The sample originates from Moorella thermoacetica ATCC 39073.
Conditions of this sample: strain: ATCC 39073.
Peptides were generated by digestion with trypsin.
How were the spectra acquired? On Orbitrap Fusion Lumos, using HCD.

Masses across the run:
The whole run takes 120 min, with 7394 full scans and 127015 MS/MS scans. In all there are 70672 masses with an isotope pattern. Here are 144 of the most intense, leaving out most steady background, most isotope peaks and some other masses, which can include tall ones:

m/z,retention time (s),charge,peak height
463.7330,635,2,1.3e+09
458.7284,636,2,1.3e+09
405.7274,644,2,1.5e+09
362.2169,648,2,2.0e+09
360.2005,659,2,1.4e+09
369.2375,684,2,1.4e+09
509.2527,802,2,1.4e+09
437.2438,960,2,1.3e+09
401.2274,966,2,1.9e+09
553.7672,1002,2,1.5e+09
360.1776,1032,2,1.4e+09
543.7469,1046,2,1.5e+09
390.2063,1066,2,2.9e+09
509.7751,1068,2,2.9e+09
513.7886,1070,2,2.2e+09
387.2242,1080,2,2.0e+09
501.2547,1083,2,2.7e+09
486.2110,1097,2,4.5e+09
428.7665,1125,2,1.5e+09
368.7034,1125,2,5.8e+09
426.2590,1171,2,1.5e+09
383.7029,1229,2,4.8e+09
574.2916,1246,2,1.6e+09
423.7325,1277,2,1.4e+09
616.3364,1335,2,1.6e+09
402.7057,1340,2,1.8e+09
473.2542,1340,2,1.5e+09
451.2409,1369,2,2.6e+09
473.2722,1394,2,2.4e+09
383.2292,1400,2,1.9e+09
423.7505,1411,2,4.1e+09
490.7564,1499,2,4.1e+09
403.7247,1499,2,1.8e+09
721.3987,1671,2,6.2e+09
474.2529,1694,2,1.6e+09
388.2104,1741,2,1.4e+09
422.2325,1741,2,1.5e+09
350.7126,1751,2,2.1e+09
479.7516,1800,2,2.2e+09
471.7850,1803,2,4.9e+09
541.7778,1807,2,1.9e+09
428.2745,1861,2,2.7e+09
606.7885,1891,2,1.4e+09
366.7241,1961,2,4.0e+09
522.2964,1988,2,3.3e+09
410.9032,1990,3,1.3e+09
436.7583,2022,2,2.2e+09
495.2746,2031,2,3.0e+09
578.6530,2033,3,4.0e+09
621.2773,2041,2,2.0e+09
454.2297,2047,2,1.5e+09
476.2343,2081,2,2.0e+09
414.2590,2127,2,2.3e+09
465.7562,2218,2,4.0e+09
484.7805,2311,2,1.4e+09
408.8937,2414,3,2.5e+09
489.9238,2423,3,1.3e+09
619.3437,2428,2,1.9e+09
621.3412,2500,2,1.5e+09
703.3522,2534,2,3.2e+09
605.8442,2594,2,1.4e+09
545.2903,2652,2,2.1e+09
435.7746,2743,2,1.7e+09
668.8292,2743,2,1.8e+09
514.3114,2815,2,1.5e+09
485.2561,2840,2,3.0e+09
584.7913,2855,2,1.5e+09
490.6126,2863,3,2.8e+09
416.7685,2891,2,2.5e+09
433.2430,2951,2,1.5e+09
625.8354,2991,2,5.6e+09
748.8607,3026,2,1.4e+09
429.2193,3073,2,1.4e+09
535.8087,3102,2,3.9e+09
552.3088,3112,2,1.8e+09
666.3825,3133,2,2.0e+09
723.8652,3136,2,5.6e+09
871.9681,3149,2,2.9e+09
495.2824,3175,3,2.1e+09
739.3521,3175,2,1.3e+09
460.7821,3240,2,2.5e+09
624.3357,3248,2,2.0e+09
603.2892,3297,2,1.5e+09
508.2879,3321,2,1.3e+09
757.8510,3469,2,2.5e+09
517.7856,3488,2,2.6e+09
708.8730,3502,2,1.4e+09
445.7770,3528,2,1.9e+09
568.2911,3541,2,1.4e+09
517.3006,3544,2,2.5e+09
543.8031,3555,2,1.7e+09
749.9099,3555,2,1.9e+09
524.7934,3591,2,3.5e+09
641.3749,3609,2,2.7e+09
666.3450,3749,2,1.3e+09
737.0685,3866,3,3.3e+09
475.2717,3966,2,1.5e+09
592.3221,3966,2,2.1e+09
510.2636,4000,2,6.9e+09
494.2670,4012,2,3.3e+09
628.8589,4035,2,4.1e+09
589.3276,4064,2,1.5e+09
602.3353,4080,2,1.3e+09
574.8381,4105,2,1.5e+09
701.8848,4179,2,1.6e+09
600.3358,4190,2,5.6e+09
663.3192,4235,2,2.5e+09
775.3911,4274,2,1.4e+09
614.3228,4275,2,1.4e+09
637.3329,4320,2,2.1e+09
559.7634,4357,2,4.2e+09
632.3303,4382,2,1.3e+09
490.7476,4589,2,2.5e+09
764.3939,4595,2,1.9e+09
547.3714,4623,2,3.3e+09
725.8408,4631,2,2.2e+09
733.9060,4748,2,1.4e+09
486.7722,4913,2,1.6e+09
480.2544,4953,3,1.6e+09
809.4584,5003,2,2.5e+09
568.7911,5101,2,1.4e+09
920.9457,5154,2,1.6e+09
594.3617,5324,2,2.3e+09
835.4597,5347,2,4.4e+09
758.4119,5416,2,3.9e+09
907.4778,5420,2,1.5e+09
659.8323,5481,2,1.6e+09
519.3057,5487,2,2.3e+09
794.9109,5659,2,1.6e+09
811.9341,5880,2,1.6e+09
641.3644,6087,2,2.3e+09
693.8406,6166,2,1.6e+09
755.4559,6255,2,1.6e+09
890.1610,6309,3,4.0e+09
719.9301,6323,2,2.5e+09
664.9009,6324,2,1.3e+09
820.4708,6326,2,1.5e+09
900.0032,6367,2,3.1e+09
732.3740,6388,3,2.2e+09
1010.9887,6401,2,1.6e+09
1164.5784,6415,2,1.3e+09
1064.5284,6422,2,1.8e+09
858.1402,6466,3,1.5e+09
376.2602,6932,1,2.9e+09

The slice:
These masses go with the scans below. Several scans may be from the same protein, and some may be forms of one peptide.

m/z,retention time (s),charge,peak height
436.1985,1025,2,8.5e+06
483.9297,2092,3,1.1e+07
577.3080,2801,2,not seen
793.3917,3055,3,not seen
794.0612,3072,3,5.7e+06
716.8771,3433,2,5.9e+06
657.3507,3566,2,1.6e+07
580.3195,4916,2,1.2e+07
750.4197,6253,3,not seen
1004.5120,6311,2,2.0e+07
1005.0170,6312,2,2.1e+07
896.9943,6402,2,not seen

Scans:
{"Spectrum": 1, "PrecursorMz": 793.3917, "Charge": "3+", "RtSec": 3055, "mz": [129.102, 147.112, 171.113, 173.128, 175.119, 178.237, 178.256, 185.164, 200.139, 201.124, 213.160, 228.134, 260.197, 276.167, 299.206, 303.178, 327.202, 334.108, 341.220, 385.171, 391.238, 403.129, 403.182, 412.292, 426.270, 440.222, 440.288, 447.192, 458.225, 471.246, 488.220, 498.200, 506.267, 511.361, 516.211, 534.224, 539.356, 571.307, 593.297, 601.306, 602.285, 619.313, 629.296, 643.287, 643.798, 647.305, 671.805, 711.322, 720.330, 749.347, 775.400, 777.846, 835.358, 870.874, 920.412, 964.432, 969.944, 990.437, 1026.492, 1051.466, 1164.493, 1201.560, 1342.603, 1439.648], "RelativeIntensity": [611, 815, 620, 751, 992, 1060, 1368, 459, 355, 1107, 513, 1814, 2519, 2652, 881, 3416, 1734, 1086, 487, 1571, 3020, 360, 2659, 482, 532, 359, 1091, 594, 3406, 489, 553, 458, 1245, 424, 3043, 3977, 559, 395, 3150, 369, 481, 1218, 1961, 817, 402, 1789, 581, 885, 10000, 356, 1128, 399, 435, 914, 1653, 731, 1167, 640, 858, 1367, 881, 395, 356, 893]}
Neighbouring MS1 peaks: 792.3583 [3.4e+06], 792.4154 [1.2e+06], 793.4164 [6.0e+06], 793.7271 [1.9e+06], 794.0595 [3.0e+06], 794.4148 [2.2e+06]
Identified fragments:
175.119  y1 +R
276.167  y2 +T
749.347  y6
964.432  y8 +SQ
1051.466  y9 +S
643.287  y11^2 +PH
1342.603  y12 +G
671.805  y12^2
1439.648  y13 +P
720.330  y13^2
777.846  y14^2 +D
835.358  y15^2 +D
870.874  y16^2 +A
920.412  y17^2 +V
969.944  y18^2 +V
1026.492  y19^2 +L
228.134  b3 +GGL
327.202  b4 +V
440.288  b5 +L
539.356  b6 +V
711.322  y13-18^2
200.139  a3
299.206  a4
412.292  a5
511.361  a6
Likeliest peptide: GGLVLVVADDPGPHSSQTEQDTR
Certainty: 0.99

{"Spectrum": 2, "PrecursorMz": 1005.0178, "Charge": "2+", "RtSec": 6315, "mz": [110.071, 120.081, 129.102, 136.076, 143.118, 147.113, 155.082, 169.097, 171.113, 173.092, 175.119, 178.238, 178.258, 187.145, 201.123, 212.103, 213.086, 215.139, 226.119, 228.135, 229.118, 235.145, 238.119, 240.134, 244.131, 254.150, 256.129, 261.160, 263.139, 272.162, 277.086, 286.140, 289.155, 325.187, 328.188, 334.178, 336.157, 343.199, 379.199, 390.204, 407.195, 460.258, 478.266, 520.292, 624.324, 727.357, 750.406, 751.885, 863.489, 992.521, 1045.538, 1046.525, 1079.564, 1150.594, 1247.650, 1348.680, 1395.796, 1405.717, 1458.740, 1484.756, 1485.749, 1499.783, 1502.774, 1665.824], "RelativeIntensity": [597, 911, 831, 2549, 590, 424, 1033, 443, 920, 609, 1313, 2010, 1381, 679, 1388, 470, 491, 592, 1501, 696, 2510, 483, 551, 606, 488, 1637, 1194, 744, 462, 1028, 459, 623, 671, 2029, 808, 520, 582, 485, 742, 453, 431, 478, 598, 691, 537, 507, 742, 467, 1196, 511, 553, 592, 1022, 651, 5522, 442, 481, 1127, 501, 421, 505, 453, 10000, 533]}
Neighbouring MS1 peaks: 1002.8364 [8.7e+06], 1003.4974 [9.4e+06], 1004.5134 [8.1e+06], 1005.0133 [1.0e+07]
Identified fragments:
175.119  y1 +R
520.292  y4 +TLM
750.406  y6 +MV
863.489  y7 +I
992.521  y8 +E
1079.564  y9 +S
1150.594  y10 +A
1247.650  y11 +P
624.324  y11^2
1348.680  y12 +T
1405.717  y13 +G
1502.774  y14 +P
751.885  y14^2
1665.824  y15 +Y
171.113  b2 +VA
272.162  b3 +T
343.199  b4 +A
1484.756  y14-18
1485.749  y14-17
254.150  b3-18
325.187  b4-18
143.118  a2
155.082  int PG
169.097  int PA
173.092  int AT
187.145  int TL-28
201.123  int VT
215.139  int TL
226.119  int ATA-18
238.119  int PGT-18
244.131  int ATA
256.129  int PGT
336.157  int TAY
407.195  int ATAY
136.076  Y immonium
Likeliest peptide: VATAYPGTPASEIMVTLMR at M+1
Certainty: 0.99

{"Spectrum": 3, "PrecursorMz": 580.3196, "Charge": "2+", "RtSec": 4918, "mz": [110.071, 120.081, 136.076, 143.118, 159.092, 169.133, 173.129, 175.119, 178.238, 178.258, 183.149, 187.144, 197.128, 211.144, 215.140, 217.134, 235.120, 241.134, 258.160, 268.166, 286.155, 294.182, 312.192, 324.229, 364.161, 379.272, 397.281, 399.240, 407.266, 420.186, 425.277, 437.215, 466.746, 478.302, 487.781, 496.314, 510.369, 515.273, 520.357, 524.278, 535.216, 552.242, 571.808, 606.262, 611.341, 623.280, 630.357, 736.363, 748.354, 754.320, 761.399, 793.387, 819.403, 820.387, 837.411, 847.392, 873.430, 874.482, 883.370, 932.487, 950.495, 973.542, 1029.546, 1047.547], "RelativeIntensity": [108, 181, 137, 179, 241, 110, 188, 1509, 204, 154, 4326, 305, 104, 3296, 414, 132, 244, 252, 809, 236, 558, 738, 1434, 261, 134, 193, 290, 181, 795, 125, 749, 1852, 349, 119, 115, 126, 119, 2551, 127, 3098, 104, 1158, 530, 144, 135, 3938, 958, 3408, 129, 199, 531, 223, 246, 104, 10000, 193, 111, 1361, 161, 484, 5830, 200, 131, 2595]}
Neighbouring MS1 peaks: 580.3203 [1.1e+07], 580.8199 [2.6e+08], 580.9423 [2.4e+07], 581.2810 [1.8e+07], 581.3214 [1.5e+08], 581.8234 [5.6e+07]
Identified fragments:
175.119  y1 +R
630.357  y6
761.399  y7 +M
874.482  y8 +I
973.542  y9 +V
286.155  b2 +WV
399.240  b3 +I
258.160  a2
571.808  precursor-17^2
159.092  W immonium
Likeliest peptide: WVIMPSLSAR
Certainty: 0.90
Looks chimeric with: IPLTIADFDR, charge 2, m/z 580.82; its peaks: b2 211.144, b3 324.229, b4 425.277, y3 437.215, y4 552.242, y5 623.280, y6 736.363, y7 837.411, y8 950.495, y9 1047.547

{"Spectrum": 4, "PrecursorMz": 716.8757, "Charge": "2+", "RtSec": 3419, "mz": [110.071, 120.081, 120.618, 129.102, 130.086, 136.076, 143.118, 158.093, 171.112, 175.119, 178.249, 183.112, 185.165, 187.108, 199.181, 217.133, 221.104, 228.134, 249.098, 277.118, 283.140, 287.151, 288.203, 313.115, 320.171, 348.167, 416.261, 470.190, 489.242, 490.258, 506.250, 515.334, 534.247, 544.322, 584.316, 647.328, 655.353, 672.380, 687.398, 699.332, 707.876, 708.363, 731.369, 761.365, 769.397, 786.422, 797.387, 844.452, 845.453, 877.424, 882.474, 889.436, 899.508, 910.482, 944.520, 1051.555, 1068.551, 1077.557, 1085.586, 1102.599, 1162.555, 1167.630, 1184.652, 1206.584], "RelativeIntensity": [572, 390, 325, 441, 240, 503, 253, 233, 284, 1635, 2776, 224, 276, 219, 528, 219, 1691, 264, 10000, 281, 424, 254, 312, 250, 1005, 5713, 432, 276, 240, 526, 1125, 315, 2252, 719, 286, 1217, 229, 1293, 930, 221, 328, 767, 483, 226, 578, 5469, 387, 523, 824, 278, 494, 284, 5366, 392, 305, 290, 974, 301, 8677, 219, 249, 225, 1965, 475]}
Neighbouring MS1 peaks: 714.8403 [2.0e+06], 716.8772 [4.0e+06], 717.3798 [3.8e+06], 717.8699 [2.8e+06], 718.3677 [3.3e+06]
Identified fragments:
175.119  y1 +R
288.203  y2 +L
416.261  y3 +Q
544.322  y4 +Q
672.380  y5 +Q
786.422  y6 +N
899.508  y7 +L
1085.586  y8 +W
1184.652  y9 +V
249.098  b2 +[-17.0265]-QH
348.167  b3 +V
534.247  b4 +W
647.328  b5 +L
889.436  b7 +NQ
158.093  y1-17
655.353  y5-17
769.397  y6-17
882.474  y7-17
1068.551  y8-17
1167.630  y9-17
584.316  y9-17^2
221.104  a2
320.171  a3
506.250  a4
707.876  precursor-18^2
708.363  precursor-17^2
228.134  int LN
110.071  H immonium
Likeliest peptide: [-17.0265]-QHVWLNQQQLR
Certainty: 0.99

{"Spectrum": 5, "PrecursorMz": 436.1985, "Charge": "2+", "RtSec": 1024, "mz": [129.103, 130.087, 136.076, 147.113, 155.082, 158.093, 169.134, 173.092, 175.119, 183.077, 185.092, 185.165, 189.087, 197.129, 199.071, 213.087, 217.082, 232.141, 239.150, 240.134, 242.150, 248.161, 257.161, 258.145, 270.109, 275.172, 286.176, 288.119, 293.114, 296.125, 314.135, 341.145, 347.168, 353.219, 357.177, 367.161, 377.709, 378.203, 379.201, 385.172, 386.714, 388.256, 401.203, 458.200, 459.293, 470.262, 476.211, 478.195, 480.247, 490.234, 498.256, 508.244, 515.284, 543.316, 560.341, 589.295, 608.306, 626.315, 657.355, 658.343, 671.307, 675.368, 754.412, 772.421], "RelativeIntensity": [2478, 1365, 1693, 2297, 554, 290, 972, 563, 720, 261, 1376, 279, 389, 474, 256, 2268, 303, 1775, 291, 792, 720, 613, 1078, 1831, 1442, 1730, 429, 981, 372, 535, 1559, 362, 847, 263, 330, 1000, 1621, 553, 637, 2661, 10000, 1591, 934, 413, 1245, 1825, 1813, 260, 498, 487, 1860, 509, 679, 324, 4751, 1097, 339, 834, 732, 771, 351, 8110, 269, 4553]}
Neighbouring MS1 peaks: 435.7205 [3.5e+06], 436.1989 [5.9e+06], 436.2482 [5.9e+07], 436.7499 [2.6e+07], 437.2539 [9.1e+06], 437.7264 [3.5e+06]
Identified fragments:
147.113  y1 +K
248.161  y2 +T
379.201  y3 +M
508.244  y4 +E
671.307  y5 +Y
129.103  y1-18
130.087  y1-17
490.234  y4-18
183.077  b2-18
173.092  a2
136.076  Y immonium
Likeliest peptide: EAYEMTK
Certainty: 0.90
Looks chimeric with: VPDTALQK, charge 2, m/z 436.25; its peaks: b2 197.129, y2 275.172, y3 388.256, y4 459.293, y5 560.341, y6 675.368, y7 772.421

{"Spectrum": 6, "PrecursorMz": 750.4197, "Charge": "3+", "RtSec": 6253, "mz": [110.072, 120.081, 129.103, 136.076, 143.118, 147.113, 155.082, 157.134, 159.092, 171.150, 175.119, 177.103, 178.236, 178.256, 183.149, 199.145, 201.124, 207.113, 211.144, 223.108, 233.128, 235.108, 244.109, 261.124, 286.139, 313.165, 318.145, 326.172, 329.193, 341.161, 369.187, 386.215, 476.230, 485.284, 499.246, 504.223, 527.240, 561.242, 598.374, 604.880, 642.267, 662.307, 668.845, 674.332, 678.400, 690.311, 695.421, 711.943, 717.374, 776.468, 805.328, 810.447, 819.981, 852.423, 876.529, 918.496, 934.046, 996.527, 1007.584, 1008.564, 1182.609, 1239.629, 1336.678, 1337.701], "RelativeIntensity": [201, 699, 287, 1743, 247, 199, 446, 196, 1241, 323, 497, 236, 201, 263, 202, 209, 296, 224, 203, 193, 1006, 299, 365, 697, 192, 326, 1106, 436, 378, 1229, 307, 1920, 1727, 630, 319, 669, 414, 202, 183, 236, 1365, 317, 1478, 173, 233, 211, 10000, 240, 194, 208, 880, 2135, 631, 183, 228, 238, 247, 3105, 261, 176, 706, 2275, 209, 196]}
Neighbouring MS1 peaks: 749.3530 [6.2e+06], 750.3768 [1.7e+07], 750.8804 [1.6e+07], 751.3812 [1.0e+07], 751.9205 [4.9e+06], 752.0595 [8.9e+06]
Identified fragments:
175.119  y1 +R
604.880  y11^2
711.943  y13^2 +TL
776.468  y14^2 +E
819.981  y15^2 +S
876.529  y16^2 +L
934.046  y17^2 +D
1007.584  y18^2 +F
235.108  b2 +YA
207.113  a2
120.081  F immonium
136.076  Y immonium
Likeliest peptide: YAFDLSETLGLPVIVRPTTR at M+1
Certainty: 0.90

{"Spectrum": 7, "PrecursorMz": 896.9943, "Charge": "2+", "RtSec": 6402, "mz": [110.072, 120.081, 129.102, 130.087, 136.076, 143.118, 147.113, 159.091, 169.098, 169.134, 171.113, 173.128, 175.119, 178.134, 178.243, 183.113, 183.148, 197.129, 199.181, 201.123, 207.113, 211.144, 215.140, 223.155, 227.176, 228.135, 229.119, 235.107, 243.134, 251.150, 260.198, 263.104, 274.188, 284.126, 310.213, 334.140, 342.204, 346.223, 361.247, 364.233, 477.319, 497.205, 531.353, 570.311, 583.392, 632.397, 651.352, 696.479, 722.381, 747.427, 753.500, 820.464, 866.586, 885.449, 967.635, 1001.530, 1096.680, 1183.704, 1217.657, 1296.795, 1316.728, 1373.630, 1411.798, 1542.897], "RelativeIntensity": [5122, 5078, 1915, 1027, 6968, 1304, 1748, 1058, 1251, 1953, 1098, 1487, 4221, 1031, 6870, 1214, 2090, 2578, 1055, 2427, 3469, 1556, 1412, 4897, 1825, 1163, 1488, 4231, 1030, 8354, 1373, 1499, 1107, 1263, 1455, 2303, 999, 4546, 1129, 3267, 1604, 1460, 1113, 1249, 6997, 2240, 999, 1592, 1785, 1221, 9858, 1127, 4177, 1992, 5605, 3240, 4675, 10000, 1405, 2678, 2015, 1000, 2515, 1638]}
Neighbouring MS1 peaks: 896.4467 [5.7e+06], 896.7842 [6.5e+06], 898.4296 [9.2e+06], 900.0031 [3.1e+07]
Identified fragments:
175.119  y1 +R
274.188  y2 +V
583.392  y5 +PVI
696.479  y6 +L
753.500  y7 +G
866.586  y8 +L
967.635  y9 +T
1096.680  y10 +E
1183.704  y11 +S
1296.795  y12 +L
235.107  b2 +YA
497.205  b4 +FD
207.113  a2
143.118  int LG-28
169.134  int PV-28
171.113  int LG
173.128  int LS-28
183.113  int LS-18
183.148  int LP-28
197.129  int PV
201.123  int LS
211.144  int LP
215.140  int TL
229.119  int DL
263.104  int FD
310.213  int LPV
334.140  int AFD
120.081  F immonium
136.076  Y immonium
Likeliest peptide: YAFDLSETLGLPVIVR
Certainty: 0.99

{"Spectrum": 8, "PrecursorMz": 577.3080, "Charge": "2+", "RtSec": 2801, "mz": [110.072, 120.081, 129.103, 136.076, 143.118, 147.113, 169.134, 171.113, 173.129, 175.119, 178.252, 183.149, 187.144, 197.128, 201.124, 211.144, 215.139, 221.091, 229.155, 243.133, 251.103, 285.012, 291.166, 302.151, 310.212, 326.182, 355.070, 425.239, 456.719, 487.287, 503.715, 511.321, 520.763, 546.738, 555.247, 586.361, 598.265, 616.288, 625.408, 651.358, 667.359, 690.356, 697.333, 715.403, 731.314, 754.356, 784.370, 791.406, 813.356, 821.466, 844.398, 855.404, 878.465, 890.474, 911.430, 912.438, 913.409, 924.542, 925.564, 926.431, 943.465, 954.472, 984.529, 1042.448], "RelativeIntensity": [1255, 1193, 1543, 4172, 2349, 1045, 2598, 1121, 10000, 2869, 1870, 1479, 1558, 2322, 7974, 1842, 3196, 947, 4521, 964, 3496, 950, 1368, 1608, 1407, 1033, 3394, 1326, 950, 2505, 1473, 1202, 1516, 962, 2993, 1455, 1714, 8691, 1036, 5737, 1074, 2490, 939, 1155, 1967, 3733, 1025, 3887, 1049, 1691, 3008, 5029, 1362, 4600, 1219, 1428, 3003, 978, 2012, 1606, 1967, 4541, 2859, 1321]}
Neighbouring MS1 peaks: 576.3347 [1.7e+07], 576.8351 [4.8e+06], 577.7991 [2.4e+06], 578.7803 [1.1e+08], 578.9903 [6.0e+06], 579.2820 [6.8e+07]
Identified fragments:
175.119  y1 +R
616.288  y5
731.314  y6 +D
844.398  y7 +L
943.465  y8 +V
520.763  y9^2 +P
211.144  b2 +LP
310.212  b3 +V
926.431  y8-17
183.149  a2
Likeliest peptide: LPVLDPSC[+57.0215]PR
Certainty: 0.99
Looks chimeric with: TVVTGVEM[+15.9949]FR, charge 2, m/z 577.80; its peaks: b2 201.124, y4 598.265, y5 697.333, y6 754.356, y7 855.404, y8 954.472

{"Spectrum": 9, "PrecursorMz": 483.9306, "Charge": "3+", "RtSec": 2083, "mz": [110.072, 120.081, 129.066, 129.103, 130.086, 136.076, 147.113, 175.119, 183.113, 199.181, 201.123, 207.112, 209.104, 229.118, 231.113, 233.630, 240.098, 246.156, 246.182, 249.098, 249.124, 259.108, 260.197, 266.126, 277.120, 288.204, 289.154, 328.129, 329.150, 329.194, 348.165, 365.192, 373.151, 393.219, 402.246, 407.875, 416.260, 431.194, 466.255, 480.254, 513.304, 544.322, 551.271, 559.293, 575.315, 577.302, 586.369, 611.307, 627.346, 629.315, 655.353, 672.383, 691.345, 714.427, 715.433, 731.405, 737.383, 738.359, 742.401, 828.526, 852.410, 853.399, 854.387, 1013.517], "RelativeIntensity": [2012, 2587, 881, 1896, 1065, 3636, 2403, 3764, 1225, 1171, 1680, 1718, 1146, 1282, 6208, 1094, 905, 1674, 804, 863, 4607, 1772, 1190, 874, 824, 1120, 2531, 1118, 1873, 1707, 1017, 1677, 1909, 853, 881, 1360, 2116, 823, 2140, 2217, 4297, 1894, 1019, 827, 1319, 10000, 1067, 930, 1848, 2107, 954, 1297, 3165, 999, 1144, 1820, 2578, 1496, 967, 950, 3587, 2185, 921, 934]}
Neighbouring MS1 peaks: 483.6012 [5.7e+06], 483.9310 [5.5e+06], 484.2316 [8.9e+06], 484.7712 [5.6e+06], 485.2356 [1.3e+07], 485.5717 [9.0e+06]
Relative to scan 4, the neutral mass is about 17.03 Da heavier. Shared peaks include that scan's y1, y2, y3, y4 and y5. Moved by the same mass: scan 4's b2 to 266.126, b3 to 365.192, b4 to 551.271.
Identified fragments:
175.119  y1 +R
288.204  y2 +L
416.260  y3 +Q
544.322  y4 +Q
672.383  y5 +Q
266.126  b2 +QH
365.192  b3 +V
551.271  b4 +W
655.353  y5-17
249.098  b2-17
348.165  b3-17
110.072  H immonium
Likeliest peptide: QHVWLNQQQLR
Certainty: 0.99

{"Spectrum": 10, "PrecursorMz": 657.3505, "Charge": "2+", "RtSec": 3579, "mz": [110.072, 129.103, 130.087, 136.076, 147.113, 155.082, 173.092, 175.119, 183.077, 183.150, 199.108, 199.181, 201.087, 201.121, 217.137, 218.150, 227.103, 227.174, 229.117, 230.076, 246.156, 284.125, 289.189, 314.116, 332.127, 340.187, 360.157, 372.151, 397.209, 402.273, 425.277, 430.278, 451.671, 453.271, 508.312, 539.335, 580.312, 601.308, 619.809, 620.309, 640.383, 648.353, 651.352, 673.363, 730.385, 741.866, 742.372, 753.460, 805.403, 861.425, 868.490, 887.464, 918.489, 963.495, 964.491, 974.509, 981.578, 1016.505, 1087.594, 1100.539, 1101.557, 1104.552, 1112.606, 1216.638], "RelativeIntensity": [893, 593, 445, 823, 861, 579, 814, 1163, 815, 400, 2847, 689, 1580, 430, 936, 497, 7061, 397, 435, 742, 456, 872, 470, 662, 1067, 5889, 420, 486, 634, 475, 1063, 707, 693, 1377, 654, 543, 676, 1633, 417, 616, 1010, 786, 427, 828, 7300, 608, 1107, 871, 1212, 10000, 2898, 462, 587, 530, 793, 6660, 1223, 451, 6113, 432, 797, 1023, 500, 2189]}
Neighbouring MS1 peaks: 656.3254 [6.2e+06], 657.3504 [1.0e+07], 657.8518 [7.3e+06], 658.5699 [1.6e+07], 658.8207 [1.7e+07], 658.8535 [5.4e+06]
Identified fragments:
175.119  y1 +R
246.156  y2 +A
430.278  y4 +AI
673.363  y6 +NE
730.385  y7 +G
861.425  y8 +M
974.509  y9 +L
1087.594  y10 +L
1216.638  y11 +E
227.103  b2 +PE
340.187  b3 +L
453.271  b4 +L
199.108  a2
425.277  a4
173.092  int EA-28
183.077  int EA-18
199.181  int LL-28
201.087  int EA
227.174  int LL
372.151  int GNEA
Likeliest peptide: PELLMGNEAIAR
Certainty: 0.99

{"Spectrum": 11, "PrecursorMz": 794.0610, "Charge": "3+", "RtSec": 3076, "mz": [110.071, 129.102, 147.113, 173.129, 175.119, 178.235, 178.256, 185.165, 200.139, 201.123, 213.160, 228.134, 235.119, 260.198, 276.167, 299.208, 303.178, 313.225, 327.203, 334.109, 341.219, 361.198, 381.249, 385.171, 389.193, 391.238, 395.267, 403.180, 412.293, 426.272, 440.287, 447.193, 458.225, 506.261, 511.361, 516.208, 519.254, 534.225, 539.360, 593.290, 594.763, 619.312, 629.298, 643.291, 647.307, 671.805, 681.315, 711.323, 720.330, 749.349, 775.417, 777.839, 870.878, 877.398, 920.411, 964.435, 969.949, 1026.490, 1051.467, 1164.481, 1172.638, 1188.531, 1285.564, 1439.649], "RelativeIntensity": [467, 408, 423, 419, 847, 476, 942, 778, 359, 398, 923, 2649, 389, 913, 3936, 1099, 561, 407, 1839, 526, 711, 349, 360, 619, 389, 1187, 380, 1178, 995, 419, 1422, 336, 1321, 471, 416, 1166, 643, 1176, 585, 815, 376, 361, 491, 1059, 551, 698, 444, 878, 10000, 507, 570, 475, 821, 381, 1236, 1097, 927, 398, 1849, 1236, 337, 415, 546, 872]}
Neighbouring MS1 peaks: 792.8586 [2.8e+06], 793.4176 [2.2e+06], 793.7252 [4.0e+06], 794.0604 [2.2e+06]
Identified fragments:
175.119  y1 +R
276.167  y2 +T
519.254  y4 +QD
749.349  y6 +TE
877.398  y7 +Q
964.435  y8 +S
1051.467  y9 +S
1188.531  y10 +H
594.763  y10^2
1285.564  y11 +P
643.291  y11^2
671.805  y12^2 +G
1439.649  y13 +P
720.330  y13^2
777.839  y14^2 +D
870.878  y16^2 +AD
920.411  y17^2 +V
969.949  y18^2 +V
1026.490  y19^2 +L
228.134  b3 +GGL
327.203  b4 +V
440.287  b5 +L
539.360  b6 +V
711.323  y13-18^2
1172.638  b13-18
200.139  a3
299.208  a4
412.293  a5
511.361  a6
185.165  int LV-28
213.160  int LV
235.119  int PH
389.193  int PGPH
110.071  H immonium
Likeliest peptide: GGLVLVVADDPGPHSSQTEQDTR at M+2
Certainty: 0.99

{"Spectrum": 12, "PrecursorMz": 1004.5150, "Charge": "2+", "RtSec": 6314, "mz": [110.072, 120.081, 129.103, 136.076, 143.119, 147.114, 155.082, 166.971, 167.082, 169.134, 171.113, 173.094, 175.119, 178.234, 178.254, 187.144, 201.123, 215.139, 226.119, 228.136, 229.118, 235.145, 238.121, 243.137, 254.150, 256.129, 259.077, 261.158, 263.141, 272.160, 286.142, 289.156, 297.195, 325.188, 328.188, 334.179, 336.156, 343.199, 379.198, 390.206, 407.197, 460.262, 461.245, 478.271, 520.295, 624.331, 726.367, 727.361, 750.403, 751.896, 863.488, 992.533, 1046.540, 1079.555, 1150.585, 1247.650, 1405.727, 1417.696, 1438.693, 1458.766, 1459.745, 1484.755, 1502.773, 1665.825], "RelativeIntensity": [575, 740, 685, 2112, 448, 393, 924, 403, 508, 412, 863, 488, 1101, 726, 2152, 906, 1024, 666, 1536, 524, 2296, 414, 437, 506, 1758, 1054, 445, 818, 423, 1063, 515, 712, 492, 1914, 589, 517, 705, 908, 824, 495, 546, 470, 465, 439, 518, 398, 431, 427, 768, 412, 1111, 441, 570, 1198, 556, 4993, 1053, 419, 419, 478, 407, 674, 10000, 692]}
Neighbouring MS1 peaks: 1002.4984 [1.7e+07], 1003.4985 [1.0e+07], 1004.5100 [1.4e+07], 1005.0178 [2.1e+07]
Identified fragments:
175.119  y1 +R
520.295  y4 +TLM
750.403  y6 +MV
863.488  y7 +I
992.533  y8 +E
1079.555  y9 +S
1150.585  y10 +A
1247.650  y11 +P
624.331  y11^2
1405.727  y13 +GT
1502.773  y14 +P
751.896  y14^2
1665.825  y15 +Y
171.113  b2 +VA
272.160  b3 +T
343.199  b4 +A
1484.755  y14-18
254.150  b3-18
325.188  b4-18
143.119  a2
155.082  int PG
173.094  int AT
187.144  int TL-28
201.123  int VT
215.139  int TL
238.121  int PGT-18
243.137  int EI
256.129  int PGT
336.156  int TAY
407.197  int ATAY
136.076  Y immonium
Likeliest peptide: VATAYPGTPASEIMVTLMR
Certainty: 0.99

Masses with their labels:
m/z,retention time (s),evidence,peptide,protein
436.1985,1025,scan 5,EAYEMTK,Indolepyruvate oxidoreductase subunit IorA (Q2RJY7)
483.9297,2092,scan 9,QHVWLNQQQLR,Indolepyruvate oxidoreductase subunit IorA (Q2RJY7)
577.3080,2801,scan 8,LPVLDPSC[+57.0215]PR,Indolepyruvate oxidoreductase subunit IorA (Q2RJY7)
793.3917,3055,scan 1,GGLVLVVADDPGPHSSQTEQDTR,Indolepyruvate oxidoreductase subunit IorA (Q2RJY7)
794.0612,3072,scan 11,GGLVLVVADDPGPHSSQTEQDTR at M+2,Indolepyruvate oxidoreductase subunit IorA (Q2RJY7)
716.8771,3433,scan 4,[-17.0265]-QHVWLNQQQLR,Indolepyruvate oxidoreductase subunit IorA (Q2RJY7)
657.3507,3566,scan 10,PELLMGNEAIAR,Indolepyruvate oxidoreductase subunit IorA (Q2RJY7)
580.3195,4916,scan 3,WVIMPSLSAR,Indolepyruvate oxidoreductase subunit IorA (Q2RJY7)
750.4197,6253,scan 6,YAFDLSETLGLPVIVRPTTR at M+1,Indolepyruvate oxidoreductase subunit IorA (Q2RJY7)
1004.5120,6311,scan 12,VATAYPGTPASEIMVTLMR,Indolepyruvate oxidoreductase subunit IorA (Q2RJY7)
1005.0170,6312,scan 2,VATAYPGTPASEIMVTLMR at M+1,Indolepyruvate oxidoreductase subunit IorA (Q2RJY7)
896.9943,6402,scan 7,YAFDLSETLGLPVIVR,Indolepyruvate oxidoreductase subunit IorA (Q2RJY7)

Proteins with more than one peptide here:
- Scans 1, 2, 3, 4, 5, 6, 7, 8, 9, 10, 11 and 12: 9 peptides of Indolepyruvate oxidoreductase subunit IorA (Moth_0935, Q2RJY7). These scans cover residues 2-13, 22-40, 98-120, 128-164 and 192-212 of its 592 residues.